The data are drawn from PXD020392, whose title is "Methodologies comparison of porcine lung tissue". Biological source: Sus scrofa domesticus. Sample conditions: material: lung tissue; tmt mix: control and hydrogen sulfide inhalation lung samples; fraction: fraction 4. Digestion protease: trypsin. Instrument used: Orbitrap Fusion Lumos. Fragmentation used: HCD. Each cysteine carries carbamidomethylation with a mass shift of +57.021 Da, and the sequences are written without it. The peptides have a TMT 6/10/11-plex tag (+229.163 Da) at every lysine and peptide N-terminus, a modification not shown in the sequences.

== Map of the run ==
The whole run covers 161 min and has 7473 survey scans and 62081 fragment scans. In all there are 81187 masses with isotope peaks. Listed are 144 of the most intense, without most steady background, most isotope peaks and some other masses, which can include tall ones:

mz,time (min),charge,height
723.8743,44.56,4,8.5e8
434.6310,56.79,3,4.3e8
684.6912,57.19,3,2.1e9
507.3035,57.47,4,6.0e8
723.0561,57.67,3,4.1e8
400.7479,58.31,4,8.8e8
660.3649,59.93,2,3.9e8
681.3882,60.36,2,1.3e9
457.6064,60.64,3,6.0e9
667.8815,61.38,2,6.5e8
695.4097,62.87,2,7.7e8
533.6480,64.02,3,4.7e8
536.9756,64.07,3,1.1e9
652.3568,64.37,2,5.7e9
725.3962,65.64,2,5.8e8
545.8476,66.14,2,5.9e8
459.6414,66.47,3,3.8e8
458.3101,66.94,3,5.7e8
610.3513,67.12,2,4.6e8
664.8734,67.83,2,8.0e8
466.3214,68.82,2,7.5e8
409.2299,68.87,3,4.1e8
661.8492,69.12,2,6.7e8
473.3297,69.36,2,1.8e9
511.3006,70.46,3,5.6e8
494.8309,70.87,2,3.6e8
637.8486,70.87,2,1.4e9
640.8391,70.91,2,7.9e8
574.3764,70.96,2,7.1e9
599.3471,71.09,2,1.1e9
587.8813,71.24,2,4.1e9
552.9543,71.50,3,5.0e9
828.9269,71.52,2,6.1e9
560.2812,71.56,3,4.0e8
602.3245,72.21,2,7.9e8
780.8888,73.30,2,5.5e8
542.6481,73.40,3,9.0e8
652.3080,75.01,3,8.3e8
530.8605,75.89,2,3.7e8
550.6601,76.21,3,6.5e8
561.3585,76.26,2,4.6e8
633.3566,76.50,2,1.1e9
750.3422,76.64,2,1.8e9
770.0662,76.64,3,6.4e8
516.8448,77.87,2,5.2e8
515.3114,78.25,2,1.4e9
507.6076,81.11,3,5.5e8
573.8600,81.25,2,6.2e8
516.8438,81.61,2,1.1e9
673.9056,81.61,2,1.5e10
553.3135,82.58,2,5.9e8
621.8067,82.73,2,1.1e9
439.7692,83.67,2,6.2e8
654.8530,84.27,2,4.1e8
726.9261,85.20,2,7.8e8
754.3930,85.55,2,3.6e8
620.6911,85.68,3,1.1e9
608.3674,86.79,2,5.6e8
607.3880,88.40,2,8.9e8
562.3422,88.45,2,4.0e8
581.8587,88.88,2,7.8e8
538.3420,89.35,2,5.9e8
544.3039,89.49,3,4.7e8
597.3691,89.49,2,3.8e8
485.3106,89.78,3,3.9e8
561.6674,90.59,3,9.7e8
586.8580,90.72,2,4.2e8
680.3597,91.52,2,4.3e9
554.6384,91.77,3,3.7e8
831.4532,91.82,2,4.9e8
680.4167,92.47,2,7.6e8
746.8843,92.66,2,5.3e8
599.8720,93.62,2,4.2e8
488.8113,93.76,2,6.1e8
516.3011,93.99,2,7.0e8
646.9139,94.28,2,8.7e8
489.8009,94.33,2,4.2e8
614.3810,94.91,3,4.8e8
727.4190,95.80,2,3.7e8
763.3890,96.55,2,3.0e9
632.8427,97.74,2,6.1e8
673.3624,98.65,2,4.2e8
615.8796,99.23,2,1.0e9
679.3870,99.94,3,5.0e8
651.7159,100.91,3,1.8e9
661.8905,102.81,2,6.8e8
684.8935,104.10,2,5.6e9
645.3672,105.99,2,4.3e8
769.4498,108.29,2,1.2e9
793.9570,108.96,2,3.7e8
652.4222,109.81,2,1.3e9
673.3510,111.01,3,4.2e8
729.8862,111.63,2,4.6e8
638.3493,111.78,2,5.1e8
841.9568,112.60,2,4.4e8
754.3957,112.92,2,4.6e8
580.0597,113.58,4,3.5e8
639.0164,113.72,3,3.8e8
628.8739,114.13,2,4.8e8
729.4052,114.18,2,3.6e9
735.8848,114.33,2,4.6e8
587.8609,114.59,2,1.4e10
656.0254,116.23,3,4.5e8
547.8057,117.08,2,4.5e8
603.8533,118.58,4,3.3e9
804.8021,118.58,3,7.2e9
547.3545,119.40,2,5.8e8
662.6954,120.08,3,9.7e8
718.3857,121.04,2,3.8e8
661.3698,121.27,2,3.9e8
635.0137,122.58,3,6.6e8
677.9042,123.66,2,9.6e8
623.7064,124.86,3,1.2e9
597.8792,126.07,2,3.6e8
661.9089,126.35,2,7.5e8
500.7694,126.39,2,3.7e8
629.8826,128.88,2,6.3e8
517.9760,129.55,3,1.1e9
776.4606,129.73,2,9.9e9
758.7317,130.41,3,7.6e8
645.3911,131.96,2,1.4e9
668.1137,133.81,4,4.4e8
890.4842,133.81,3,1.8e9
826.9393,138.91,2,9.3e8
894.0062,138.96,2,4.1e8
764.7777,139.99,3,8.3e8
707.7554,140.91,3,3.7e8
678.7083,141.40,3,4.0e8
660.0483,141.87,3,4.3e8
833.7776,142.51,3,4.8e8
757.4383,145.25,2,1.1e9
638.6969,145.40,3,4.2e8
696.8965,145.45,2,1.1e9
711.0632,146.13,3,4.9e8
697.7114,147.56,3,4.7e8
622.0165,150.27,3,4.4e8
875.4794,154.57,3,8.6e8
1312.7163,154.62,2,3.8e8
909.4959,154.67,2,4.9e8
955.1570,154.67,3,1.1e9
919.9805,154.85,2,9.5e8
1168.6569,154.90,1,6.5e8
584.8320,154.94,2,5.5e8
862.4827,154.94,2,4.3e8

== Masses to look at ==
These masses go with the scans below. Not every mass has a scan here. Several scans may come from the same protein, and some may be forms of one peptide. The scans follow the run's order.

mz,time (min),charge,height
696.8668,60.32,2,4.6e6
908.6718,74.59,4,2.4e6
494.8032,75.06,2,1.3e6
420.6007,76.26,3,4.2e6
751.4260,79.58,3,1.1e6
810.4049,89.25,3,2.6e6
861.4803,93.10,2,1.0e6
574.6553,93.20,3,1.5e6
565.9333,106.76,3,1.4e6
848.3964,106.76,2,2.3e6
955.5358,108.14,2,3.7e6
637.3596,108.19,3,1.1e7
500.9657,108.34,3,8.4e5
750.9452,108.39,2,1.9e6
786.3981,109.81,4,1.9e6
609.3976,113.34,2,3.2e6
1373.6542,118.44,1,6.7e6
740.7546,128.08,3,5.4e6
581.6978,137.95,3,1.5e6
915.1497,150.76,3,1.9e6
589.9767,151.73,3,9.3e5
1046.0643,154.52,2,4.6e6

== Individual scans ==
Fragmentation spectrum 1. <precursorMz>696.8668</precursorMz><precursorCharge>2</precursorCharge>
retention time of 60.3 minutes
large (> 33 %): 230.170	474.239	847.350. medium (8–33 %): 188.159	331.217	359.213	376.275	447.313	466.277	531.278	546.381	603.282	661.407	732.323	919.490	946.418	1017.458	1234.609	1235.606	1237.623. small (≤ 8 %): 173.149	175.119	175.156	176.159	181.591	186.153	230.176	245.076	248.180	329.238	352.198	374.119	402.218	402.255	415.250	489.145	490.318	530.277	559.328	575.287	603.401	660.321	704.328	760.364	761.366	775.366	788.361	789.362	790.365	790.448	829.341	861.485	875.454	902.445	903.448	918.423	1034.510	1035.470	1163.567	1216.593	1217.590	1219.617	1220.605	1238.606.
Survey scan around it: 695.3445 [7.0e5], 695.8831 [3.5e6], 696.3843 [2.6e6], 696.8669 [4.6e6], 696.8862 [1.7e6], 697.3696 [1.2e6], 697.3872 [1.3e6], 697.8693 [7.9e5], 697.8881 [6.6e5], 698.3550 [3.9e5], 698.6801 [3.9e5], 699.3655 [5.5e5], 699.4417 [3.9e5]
Interpretation: EDEEDVAK
Posterior probability: 0.99
Interpreted peaks:
m/z 230.170: intact tag
m/z 847.350: b5
m/z 474.239: b2
m/z 376.275: y1
m/z 546.381: y3
m/z 447.313: y2
m/z 946.418: b6
m/z 732.323: b4
m/z 359.213: b1
m/z 1017.458: b7
m/z 331.217: a1
m/z 603.282: b3
m/z 919.490: y6
m/z 661.407: y4
m/z 704.328: a4
m/z 575.287: a3
m/z 1034.510: y7
m/z 790.448: y5
m/z 918.423: a6
m/z 829.341: b5-H2O
m/z 245.076: int. DE
m/z 374.119: int. DEE
m/z 489.145: int. DEED

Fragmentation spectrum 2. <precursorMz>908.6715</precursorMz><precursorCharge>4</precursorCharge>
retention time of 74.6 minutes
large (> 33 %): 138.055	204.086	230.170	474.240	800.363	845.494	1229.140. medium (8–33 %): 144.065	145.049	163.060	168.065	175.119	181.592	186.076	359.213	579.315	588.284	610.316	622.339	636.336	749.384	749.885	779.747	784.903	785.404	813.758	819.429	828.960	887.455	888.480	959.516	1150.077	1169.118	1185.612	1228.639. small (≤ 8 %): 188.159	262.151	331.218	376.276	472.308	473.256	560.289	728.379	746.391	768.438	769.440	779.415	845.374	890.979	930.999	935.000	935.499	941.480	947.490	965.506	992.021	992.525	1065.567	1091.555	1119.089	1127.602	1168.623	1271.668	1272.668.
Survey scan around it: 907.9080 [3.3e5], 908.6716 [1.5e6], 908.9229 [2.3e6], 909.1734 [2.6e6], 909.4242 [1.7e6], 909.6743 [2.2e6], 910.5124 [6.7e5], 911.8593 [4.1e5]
Interpretation: no confident match

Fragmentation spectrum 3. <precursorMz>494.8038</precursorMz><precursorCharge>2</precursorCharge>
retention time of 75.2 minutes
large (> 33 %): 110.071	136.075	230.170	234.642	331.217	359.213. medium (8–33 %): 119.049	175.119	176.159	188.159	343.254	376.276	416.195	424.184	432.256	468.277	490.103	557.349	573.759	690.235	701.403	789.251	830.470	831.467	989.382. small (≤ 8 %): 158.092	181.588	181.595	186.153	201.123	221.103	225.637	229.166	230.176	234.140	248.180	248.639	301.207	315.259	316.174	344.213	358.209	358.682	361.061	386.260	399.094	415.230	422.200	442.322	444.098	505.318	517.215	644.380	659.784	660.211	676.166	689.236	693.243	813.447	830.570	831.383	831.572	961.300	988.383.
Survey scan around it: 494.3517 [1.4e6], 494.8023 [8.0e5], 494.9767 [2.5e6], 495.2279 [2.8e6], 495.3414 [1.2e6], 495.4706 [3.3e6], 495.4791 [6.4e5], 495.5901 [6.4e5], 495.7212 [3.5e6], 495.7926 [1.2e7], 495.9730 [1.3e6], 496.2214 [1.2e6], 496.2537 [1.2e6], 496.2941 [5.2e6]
Interpretation: LVDSGLR
Posterior probability: 0.60
Other contenders: LVDSGIR 0.30
The I/L forms fit the peaks equally well.
Interpreted peaks under the best match:
m/z 230.170: intact tag
m/z 175.119: y1
m/z 432.256: y4
m/z 557.349: b3
m/z 343.254: b1
m/z 701.403: b5
m/z 644.380: b4
m/z 158.092: y1-NH3
m/z 315.259: a1
m/z 442.322: b2
m/z 415.230: y4-NH3

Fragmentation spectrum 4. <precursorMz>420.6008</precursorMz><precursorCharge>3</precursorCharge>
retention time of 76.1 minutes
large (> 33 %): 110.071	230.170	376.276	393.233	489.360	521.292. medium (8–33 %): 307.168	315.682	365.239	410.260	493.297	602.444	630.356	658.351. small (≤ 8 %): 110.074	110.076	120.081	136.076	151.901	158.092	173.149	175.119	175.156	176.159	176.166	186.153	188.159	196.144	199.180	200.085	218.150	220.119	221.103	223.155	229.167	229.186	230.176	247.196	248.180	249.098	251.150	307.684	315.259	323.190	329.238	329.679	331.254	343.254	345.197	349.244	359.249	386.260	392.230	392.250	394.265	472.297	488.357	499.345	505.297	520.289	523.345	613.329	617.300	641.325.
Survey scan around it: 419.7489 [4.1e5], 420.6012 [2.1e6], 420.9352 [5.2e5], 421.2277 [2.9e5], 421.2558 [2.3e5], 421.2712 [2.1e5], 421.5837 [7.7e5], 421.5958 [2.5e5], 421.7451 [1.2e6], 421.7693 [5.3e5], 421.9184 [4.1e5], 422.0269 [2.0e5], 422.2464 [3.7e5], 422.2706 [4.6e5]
Interpretation: SFHGILK
Posterior probability: 0.60
Other contenders: SFGHILK 0.35
The peaks leave doubt about the order of one residue pair.
Interpreted peaks under the best match:
m/z 110.071: H immonium
m/z 230.170: intact tag
m/z 489.360: y2
m/z 376.276: y1
m/z 630.356: a4
m/z 658.351: b4
m/z 602.444: y3
m/z 329.679: b4++
m/z 120.081: F immonium
m/z 359.249: y1-NH3
m/z 472.297: y6++

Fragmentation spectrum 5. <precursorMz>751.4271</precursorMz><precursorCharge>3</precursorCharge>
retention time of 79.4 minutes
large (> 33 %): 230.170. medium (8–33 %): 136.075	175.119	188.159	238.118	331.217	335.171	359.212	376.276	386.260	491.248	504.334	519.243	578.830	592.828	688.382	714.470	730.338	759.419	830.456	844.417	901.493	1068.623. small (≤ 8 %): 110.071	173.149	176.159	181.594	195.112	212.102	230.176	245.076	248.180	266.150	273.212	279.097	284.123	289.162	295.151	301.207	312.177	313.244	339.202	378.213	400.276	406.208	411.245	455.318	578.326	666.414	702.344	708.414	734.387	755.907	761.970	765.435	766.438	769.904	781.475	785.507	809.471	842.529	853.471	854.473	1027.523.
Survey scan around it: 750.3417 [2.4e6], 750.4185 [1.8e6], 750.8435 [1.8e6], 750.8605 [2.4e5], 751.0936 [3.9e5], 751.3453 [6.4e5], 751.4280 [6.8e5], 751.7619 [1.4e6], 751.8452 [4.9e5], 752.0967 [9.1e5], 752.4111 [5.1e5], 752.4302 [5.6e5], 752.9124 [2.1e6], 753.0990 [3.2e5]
Interpretation: ECPNPKPEGAPLQK
Posterior probability: 0.99
Interpreted peaks:
m/z 230.170: intact tag
m/z 714.470: y4
m/z 376.276: y1
m/z 1068.623: y8
m/z 730.338: b4
m/z 519.243: b2
m/z 359.212: b1
m/z 504.334: y2
m/z 592.828: b6++
m/z 491.248: a2
m/z 331.217: a1
m/z 702.344: a4
m/z 842.529: y6
m/z 761.970: y10++
m/z 666.414: int. PNPK
m/z 339.202: int. PLQ
m/z 769.904: b10++
m/z 284.123: int. PEG
m/z 809.471: int. PKPEGA
m/z 785.507: y5
m/z 734.387: b9++

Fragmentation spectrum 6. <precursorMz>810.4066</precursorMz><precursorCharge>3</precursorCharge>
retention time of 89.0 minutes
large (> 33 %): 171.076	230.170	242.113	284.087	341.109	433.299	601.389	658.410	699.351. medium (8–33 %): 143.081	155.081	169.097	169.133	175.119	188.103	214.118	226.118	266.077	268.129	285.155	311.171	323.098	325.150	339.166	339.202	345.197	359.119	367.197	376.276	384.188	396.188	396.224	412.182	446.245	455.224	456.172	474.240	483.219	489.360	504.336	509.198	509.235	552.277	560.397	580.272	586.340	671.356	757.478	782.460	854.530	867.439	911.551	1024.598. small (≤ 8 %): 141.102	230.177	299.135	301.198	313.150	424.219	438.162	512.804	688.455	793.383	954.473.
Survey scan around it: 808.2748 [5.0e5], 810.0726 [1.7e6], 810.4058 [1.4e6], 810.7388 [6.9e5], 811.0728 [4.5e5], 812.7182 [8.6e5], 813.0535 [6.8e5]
Interpretation: DEPQPASPSAGQ(+0.98)DCAQALK
Posterior probability: 0.80
Other contenders: other 0.20
Interpreted peaks:
m/z 230.170: intact tag
m/z 699.351: b4
m/z 376.276: y1
m/z 474.240: b2
m/z 489.360: y2
m/z 560.397: y3
m/z 671.356: a4
m/z 345.197: b1
m/z 867.439: b6
m/z 446.245: a2
m/z 688.455: y4
m/z 954.473: b7

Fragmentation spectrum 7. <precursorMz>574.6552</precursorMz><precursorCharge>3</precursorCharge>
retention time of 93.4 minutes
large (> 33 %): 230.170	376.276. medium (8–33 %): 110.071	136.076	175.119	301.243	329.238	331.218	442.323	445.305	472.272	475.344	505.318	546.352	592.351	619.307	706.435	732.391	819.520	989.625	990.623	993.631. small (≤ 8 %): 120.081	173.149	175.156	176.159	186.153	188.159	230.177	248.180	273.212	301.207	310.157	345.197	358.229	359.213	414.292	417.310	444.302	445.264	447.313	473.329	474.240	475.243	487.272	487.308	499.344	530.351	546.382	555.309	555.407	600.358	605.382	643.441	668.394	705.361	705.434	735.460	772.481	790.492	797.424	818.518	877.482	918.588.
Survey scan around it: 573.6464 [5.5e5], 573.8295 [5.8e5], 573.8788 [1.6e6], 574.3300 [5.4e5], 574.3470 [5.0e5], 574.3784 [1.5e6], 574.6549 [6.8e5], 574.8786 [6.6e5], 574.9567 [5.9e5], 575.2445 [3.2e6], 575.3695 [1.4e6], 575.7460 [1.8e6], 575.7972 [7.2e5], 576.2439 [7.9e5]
Interpretation: QNM(+15.99)ILSDEAVK
Posterior probability: 0.99
Interpreted peaks:
m/z 230.170: intact tag
m/z 376.276: y1
m/z 472.272: b2
m/z 619.307: b3
m/z 475.344: y2
m/z 732.391: b4
m/z 358.229: b1
m/z 546.382: y3
m/z 555.309: b3-CH4SO
m/z 668.394: b4-CH4SO
m/z 487.272: y7-NH3++
m/z 877.482: y6

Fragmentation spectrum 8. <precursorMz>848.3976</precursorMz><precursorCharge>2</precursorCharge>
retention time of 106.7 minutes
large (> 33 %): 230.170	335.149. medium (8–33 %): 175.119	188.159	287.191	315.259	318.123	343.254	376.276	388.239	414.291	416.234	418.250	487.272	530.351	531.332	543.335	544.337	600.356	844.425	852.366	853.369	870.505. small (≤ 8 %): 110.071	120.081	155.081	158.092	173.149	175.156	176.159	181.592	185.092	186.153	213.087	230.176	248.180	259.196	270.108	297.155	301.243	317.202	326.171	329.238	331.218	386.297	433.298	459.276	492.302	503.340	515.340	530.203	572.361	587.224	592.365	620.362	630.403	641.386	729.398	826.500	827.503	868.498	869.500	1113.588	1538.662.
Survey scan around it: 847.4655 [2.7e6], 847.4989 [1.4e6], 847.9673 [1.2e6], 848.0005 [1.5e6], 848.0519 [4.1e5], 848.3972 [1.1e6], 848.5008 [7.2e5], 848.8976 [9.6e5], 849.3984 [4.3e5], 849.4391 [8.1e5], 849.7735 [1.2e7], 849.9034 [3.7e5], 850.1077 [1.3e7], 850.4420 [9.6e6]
Interpretation: GEALEDFTGPDCR
Posterior probability: 0.99
Interpreted peaks:
m/z 230.170: intact tag
m/z 335.149: y2
m/z 844.425: b6
m/z 416.234: b2
m/z 175.119: y1
m/z 487.272: b3
m/z 600.356: b4
m/z 853.369: y7 isotope
m/z 852.366: y7
m/z 318.123: y2-NH3
m/z 287.191: b1
m/z 388.239: a2
m/z 158.092: y1-NH3
m/z 459.276: a3
m/z 729.398: b5
m/z 587.224: y5-NH3
m/z 120.081: F immonium
m/z 572.361: a4
m/z 259.196: a1
m/z 530.203: y4-NH3
m/z 270.108: int. GPD

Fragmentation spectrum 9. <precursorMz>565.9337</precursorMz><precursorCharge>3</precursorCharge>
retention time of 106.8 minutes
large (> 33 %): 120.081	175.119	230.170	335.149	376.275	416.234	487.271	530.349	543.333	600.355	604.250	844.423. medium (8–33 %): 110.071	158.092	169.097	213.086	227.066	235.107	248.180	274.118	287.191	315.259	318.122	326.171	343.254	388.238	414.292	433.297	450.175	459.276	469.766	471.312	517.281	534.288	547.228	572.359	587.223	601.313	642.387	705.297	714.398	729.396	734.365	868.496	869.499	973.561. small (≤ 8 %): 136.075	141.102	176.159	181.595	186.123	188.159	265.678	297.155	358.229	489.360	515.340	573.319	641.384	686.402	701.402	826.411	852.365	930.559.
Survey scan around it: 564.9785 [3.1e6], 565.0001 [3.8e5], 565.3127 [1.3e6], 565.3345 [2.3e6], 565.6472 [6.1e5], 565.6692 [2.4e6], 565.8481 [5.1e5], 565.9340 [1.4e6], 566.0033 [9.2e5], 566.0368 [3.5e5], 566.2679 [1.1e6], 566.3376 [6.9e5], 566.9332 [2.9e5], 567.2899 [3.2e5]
The same neutral mass as scan 8, in a different charge state and at about the same time. Recurring here: scan 8's b2, b3, b4, b5, b6, y1, y2 and y7.
Interpretation: GEALEDFTGPDCR
Posterior probability: 0.99
Interpreted peaks:
m/z 487.271: b3
m/z 335.149: y2
m/z 844.423: b6
m/z 230.170: intact tag
m/z 120.081: F immonium
m/z 600.355: b4
m/z 416.234: b2
m/z 604.250: y5
m/z 175.119: y1
m/z 705.297: y6
m/z 729.396: b5
m/z 459.276: a3
m/z 547.228: y4
m/z 388.238: a2
m/z 572.359: a4
m/z 450.175: y3
m/z 274.118: y4++
m/z 318.122: y2-NH3
m/z 158.092: y1-NH3
m/z 213.086: int. PD
m/z 287.191: b1
m/z 587.223: y5-NH3
m/z 701.402: a5
m/z 852.365: y7
m/z 826.411: b6-H2O

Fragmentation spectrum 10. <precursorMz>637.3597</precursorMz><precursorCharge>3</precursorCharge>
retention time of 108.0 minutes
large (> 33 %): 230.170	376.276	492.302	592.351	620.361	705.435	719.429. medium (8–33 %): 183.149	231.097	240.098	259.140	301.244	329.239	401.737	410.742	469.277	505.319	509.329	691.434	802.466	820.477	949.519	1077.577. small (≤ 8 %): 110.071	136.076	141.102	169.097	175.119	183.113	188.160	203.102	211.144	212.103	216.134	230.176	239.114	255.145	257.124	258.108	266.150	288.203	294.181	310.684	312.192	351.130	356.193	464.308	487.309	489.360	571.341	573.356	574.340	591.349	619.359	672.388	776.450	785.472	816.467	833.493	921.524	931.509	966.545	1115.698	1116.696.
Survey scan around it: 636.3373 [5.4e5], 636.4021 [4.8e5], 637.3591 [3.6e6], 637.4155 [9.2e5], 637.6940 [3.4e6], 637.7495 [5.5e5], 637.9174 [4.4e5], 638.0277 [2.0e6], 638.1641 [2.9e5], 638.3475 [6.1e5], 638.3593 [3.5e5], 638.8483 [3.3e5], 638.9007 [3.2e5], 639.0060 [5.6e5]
Interpretation: VYQVTEQQISEK
Posterior probability: 0.99
Interpreted peaks:
m/z 620.361: b3
m/z 592.351: y3
m/z 230.170: intact tag
m/z 719.429: b4
m/z 376.276: y1
m/z 492.302: b2
m/z 705.435: y4
m/z 820.477: b5
m/z 329.239: b1
m/z 240.098: int. EQ-H2O
m/z 505.319: y2
m/z 949.519: b6
m/z 802.466: b5-H2O
m/z 691.434: a4
m/z 301.244: a1
m/z 1077.577: b7
m/z 231.097: int. TE
m/z 833.493: y5
m/z 816.467: y5-NH3
m/z 931.509: b6-H2O
m/z 921.524: a6
m/z 136.076: Y immonium
m/z 257.124: int. QQ
m/z 203.102: int. TE-CO
m/z 574.340: y3-H2O
m/z 487.309: y2-H2O
m/z 258.108: int. EQ
m/z 464.308: a2

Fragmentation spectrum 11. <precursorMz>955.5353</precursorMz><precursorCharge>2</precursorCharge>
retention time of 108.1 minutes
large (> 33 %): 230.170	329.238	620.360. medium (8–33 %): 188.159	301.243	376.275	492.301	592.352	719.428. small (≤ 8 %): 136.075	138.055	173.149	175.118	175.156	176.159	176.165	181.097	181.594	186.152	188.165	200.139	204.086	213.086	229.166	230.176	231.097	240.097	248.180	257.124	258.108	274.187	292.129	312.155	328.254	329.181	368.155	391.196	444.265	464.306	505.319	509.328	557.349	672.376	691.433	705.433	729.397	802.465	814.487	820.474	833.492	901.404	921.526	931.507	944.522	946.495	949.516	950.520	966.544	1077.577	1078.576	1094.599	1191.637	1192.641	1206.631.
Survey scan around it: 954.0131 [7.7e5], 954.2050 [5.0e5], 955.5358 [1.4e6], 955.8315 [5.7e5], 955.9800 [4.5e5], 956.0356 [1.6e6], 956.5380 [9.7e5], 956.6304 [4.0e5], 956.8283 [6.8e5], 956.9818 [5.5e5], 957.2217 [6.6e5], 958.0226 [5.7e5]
Same neutral mass as scan 10, in a different charge state and at about the same time. Recurring here: that scan's b5, b6, b7, y1, y2, y3, y4 and y5.
Interpretation: VYQVTEQQISEK
Posterior probability: 0.99
Interpreted peaks:
m/z 230.170: intact tag
m/z 329.238: b1
m/z 620.360: b3
m/z 301.243: a1
m/z 492.301: b2
m/z 376.275: y1
m/z 592.352: y3
m/z 719.428: b4
m/z 705.433: y4
m/z 464.306: a2
m/z 292.129: int. YQ
m/z 136.075: Y immonium
m/z 691.433: a4
m/z 820.474: b5
m/z 505.319: y2
m/z 240.097: int. EQ-H2O
m/z 950.520: b6 isotope
m/z 1078.576: b7 isotope
m/z 949.516: b6
m/z 1077.577: b7
m/z 833.492: y5
m/z 257.124: int. QQ
m/z 931.507: b6-H2O
m/z 391.196: int. YQV
m/z 231.097: int. TE
m/z 1192.641: y8 isotope
m/z 802.465: b5-H2O
m/z 1191.637: y8
m/z 258.108: int. EQ
m/z 213.086: int. TE-H2O
m/z 921.526: a6
m/z 329.181: int. QVT
m/z 944.522: y6-NH3

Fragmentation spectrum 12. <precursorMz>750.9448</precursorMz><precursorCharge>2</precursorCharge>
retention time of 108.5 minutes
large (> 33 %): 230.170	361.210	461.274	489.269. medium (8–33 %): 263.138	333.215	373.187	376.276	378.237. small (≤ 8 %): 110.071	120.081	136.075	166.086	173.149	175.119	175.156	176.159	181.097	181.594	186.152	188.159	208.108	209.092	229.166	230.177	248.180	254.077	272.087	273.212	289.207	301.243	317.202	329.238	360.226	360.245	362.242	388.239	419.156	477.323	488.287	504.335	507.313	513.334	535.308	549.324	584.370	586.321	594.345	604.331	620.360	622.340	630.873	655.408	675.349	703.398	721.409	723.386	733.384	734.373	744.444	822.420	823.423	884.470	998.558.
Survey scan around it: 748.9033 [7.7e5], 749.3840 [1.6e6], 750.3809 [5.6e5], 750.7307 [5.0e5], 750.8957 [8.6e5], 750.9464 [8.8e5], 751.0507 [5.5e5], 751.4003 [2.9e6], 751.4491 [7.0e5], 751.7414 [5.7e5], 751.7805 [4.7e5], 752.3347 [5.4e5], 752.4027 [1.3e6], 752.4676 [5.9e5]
Interpretation: VYGATYLQK
Posterior probability: 0.90
Interpreted peaks:
m/z 230.170: intact tag
m/z 376.276: y1
m/z 329.238: b1
m/z 301.243: a1
m/z 136.075: Y immonium
m/z 504.335: y2
m/z 549.324: b3
m/z 721.409: b5
m/z 620.360: b4
m/z 884.470: b6
m/z 703.398: b5-H2O

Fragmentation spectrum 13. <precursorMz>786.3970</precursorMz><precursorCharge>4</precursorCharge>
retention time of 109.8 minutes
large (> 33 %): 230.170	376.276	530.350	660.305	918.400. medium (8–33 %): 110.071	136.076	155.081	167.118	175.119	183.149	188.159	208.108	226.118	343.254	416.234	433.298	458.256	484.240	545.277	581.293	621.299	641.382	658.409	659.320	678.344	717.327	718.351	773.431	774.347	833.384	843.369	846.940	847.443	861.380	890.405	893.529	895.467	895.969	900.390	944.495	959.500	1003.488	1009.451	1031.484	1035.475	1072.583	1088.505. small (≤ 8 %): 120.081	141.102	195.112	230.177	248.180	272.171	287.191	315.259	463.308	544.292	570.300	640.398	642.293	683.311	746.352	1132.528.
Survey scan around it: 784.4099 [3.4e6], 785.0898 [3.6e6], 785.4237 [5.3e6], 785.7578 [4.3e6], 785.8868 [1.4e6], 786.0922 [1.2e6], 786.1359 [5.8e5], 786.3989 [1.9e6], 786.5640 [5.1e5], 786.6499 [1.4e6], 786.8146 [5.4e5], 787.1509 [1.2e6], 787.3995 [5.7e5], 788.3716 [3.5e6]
Interpretation: GEEDGGSGIGPAPPPLSGEHLGEDQPGK
Posterior probability: 0.99
Interpreted peaks:
m/z 230.170: intact tag
m/z 918.400: b8
m/z 530.350: y3
m/z 660.305: b4
m/z 376.276: y1
m/z 959.500: y7
m/z 641.382: y4-NH3
m/z 895.969: y15++ isotope
m/z 1088.505: b10
m/z 433.298: y2
m/z 861.380: b7
m/z 110.071: H immonium
m/z 1003.488: a9
m/z 155.081: int. GP
m/z 774.347: b6
m/z 416.234: b2
m/z 658.409: y4
m/z 1031.484: b9
m/z 900.390: b8-H2O
m/z 833.384: a7
m/z 545.277: b3
m/z 890.405: a8
m/z 895.467: y15++
m/z 717.327: b5
m/z 847.443: y14++ isotope
m/z 843.369: b7-H2O
m/z 773.431: y5
m/z 621.299: int. PLSGEH
m/z 484.240: int. PLSGE
m/z 1072.583: y8
m/z 581.293: int. PPLSGE
m/z 226.118: int. QP
m/z 846.940: y14++
m/z 167.118: int. PP-CO
m/z 640.398: y4-H2O
m/z 195.112: int. PP
m/z 746.352: a6
m/z 642.293: b4-H2O
m/z 287.191: b1

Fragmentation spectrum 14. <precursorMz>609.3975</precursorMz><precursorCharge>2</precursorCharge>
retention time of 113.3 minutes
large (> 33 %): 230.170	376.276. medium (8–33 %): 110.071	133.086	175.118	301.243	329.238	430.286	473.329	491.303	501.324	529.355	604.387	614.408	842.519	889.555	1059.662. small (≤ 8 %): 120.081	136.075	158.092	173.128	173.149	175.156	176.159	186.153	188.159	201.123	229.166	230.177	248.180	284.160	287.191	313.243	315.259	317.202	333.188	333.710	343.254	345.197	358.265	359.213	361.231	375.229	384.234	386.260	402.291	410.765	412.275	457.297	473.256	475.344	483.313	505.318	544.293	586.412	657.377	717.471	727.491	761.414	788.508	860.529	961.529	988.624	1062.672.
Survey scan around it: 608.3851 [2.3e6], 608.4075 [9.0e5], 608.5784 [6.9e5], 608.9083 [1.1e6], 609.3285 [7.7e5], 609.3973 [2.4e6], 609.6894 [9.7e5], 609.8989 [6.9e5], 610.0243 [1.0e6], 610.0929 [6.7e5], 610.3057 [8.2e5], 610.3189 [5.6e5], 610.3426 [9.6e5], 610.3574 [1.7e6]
Interpretation: VTAILDK
Posterior probability: 0.99
Interpreted peaks:
m/z 230.170: intact tag
m/z 376.276: y1
m/z 501.324: b3
m/z 430.286: b2
m/z 329.238: b1
m/z 614.408: b4
m/z 301.243: a1
m/z 604.387: y3
m/z 889.555: y6
m/z 842.519: b6
m/z 491.303: y2
m/z 473.329: a3
m/z 717.471: y4
m/z 727.491: b5
m/z 788.508: y5
m/z 483.313: b3-H2O
m/z 358.265: y1-H2O
m/z 586.412: a4
m/z 402.291: a2
m/z 412.275: b2-H2O
Looks chimeric with: SLVHTVTVTVVEGTR [z=3] - y1 175.118, y3 333.188, b3 529.355, y7 761.414, y9 961.529

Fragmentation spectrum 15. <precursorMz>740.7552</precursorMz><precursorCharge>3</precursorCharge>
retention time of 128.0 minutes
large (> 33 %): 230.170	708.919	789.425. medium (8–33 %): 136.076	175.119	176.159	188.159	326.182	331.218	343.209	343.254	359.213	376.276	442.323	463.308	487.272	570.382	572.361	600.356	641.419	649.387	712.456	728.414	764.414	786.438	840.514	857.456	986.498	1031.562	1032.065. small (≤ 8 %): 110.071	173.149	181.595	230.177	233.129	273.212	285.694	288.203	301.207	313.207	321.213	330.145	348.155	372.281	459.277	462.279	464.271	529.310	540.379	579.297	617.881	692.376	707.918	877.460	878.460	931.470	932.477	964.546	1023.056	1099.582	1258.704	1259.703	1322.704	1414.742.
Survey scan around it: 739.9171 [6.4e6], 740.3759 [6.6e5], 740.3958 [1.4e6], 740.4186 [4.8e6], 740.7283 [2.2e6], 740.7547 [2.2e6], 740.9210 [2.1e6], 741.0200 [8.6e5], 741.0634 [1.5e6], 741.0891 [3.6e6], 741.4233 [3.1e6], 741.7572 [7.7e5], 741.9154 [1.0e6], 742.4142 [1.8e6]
Interpretation: EQLQEEIKDWSK
Posterior probability: 0.99
Interpreted peaks:
m/z 230.170: intact tag
m/z 649.387: y3
m/z 376.276: y1
m/z 359.213: b1
m/z 487.272: b2
m/z 986.498: b6
m/z 728.414: b4
m/z 786.438: b9++
m/z 857.456: b5
m/z 463.308: y2
m/z 764.414: y4
m/z 600.356: b3
m/z 331.218: a1
m/z 572.361: a3
m/z 1099.582: b7
m/z 459.277: a2
m/z 617.881: y6++
Looks chimeric with: LVQAAQM(+15.99)LQSDPYSVPAR [z=3] - y1 175.119, y3 343.209, b2 442.323, y5 529.310, b3 570.382, b4 641.419, y6 692.376, b5 712.456, y7 789.425, b6 840.514

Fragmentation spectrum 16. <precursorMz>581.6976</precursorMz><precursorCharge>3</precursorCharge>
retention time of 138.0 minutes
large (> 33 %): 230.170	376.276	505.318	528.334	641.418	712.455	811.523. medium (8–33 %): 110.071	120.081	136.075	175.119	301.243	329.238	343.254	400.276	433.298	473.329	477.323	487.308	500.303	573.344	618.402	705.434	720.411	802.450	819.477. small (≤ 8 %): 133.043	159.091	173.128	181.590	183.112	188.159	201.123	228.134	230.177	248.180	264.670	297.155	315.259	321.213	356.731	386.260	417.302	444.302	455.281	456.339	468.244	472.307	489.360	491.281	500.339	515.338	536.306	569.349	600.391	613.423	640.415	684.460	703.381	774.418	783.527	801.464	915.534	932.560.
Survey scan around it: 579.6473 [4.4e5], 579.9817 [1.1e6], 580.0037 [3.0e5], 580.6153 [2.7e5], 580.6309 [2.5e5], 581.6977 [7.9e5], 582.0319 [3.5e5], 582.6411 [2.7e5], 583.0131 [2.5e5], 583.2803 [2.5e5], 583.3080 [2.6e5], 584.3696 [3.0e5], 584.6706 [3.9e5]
Interpretation: VAQLAVINSLEK
Posterior probability: 0.99
Interpreted peaks:
m/z 712.455: b5
m/z 376.276: y1
m/z 230.170: intact tag
m/z 528.334: b3
m/z 641.418: b4
m/z 505.318: y2
m/z 811.523: b6
m/z 819.477: y5
m/z 618.402: y3
m/z 329.238: b1
m/z 705.434: y4
m/z 400.276: b2
m/z 487.308: y2-H2O
m/z 301.243: a1
m/z 802.450: y5-NH3
m/z 613.423: a4
m/z 684.460: a5
m/z 600.391: y3-H2O
m/z 173.128: int. SL-CO
m/z 500.339: a3
m/z 932.560: y6
m/z 783.527: a6
m/z 228.134: int. IN
m/z 801.464: y5-H2O
m/z 915.534: y6-NH3
m/z 183.112: int. SL-H2O
m/z 201.123: int. SL

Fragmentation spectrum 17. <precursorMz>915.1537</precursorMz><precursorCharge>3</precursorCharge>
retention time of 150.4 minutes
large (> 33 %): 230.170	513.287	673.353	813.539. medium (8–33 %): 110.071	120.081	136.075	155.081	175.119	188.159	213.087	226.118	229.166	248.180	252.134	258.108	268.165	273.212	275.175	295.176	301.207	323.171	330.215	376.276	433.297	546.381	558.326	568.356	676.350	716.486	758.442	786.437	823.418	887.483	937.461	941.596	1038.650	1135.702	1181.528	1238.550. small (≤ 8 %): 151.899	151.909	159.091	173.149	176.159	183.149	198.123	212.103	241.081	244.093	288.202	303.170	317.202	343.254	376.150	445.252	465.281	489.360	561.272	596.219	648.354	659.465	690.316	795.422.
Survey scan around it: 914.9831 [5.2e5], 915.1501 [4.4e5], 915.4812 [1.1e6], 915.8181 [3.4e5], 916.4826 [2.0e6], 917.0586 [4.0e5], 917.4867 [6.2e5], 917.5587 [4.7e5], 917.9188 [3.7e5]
Interpretation: APDYFNEDGLQEPPGAPGLLGK
Posterior probability: 0.99
Interpreted peaks:
m/z 230.170: intact tag
m/z 813.539: y6
m/z 513.287: b3
m/z 376.276: y1
m/z 433.297: y2
m/z 676.350: b4
m/z 546.381: y3
m/z 301.207: b1
m/z 155.081: int. PG
m/z 823.418: b5
m/z 120.081: F immonium
m/z 323.171: int. PPGA
m/z 226.118: int. PGA
m/z 1038.650: y9
m/z 1238.550: b9
m/z 568.356: y10++
m/z 273.212: a1
m/z 1181.528: b8
m/z 136.075: Y immonium
m/z 252.134: int. PPG
m/z 716.486: y5
m/z 1135.702: y10
m/z 213.087: int. PD
m/z 937.461: b6
m/z 268.165: int. PGL
m/z 258.108: int. QE
m/z 941.596: y8
m/z 795.422: a5
m/z 659.465: y4
m/z 648.354: a4
m/z 244.093: int. NE
m/z 376.150: int. PDY

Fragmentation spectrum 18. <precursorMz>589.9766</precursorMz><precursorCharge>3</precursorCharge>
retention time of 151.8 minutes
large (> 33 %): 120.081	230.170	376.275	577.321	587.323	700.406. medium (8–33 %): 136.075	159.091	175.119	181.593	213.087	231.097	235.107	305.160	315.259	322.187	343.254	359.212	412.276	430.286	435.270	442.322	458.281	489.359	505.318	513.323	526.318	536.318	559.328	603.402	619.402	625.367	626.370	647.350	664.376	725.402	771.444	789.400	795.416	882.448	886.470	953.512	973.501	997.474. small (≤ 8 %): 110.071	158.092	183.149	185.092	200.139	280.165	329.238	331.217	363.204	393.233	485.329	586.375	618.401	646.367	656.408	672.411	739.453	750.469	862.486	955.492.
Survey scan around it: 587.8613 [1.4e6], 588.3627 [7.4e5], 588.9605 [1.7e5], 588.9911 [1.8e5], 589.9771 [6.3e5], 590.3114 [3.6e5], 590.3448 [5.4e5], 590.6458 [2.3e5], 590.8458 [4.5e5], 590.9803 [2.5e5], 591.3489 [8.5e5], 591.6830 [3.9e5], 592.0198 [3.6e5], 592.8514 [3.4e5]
Interpretation: EVELADSMQTLFR
Posterior probability: 0.99
Interpreted peaks:
m/z 587.323: b3
m/z 230.170: intact tag
m/z 700.406: b4
m/z 120.081: F immonium
m/z 430.286: a2
m/z 886.470: b6
m/z 664.376: y5
m/z 458.281: b2
m/z 536.318: y4
m/z 359.212: b1
m/z 175.119: y1
m/z 305.160: y2-NH3
m/z 882.448: y7
m/z 997.474: y8
m/z 559.328: a3
m/z 771.444: b5
m/z 322.187: y2
m/z 795.416: y6
m/z 435.270: y3
m/z 647.350: y5-NH3
m/z 973.501: b7
m/z 672.411: a4
m/z 646.367: y5-H2O
m/z 158.092: y1-NH3
m/z 955.492: b7-H2O
m/z 331.217: a1

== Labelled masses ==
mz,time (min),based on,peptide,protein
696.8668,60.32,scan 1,EDEEDVAK,Transport and Golgi organization protein 1 homolog (A0A8D1DHG8)
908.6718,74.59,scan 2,no label,-
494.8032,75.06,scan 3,LVDSGLR (I or L uncertain),Transport and Golgi organization protein 1 homolog (A0A8D1DHG8)
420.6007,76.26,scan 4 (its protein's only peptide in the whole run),SFHGILK (uncertain),"PSD, if the peptide is right (rests on one peptide)"
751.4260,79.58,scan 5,ECPNPKPEGAPLQK,Semaphorin-7A (A0A4X1TPJ1)
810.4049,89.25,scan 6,DEPQPASPSAGQ(+0.98)DCAQALK (uncertain),"Transport and Golgi organization protein 1 homolog (A0A8D1DHG8), if the peptide is right"
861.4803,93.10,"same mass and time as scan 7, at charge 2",QNM(+15.99)ILSDEAVK,Transport and Golgi organization protein 1 homolog (A0A8D1DHG8)
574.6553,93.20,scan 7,QNM(+15.99)ILSDEAVK,Transport and Golgi organization protein 1 homolog (A0A8D1DHG8)
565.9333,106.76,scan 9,GEALEDFTGPDCR,Transport and Golgi organization protein 1 homolog (A0A8D1DHG8)
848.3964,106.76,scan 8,GEALEDFTGPDCR,Transport and Golgi organization protein 1 homolog (A0A8D1DHG8)
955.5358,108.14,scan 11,VYQVTEQQISEK,Transport and Golgi organization protein 1 homolog (A0A8D1DHG8)
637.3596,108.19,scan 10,VYQVTEQQISEK,Transport and Golgi organization protein 1 homolog (A0A8D1DHG8)
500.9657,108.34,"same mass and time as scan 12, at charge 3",VYGATYLQK,Neurofibromin (A0A8D0T2Z4)
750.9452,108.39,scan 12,VYGATYLQK,Neurofibromin (A0A8D0T2Z4)
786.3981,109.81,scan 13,GEEDGGSGIGPAPPPLSGEHLGEDQPGK,Transport and Golgi organization protein 1 homolog (A0A8D1DHG8)
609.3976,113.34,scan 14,VTAILDK,Neurofibromin (A0A8D0T2Z4)
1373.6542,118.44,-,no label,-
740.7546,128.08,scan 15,EQLQEEIKDWSK,Transport and Golgi organization protein 1 homolog (A0A8D1DHG8)
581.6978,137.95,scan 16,VAQLAVINSLEK,Neurofibromin (A0A8D0T2Z4)
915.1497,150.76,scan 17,APDYFNEDGLQEPPGAPGLLGK,Transport and Golgi organization protein 1 homolog (A0A8D1DHG8)
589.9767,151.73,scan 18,EVELADSMQTLFR,Neurofibromin (A0A8D0T2Z4)
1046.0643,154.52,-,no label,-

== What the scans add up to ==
- Scans 1, 3, 7, 8, 9, 10, 11, 13, 15 and 17: 8 peptides of Transport and Golgi organization protein 1 homolog (A0A8D1DHG8). These scans cover residues 50-62, 592-619, 843-864, 872-886, 1443-1454, 1489-1499 and 1596-1607 of its 2164 residues. Scan 6 may belong here too.
- Scans 12, 14, 16 and 18: 4 peptides of Neurofibromin (A0A8D0T2Z4). These scans cover residues 362-373, 1421-1433, 1448-1456 and 2128-2134 of its 3013 residues.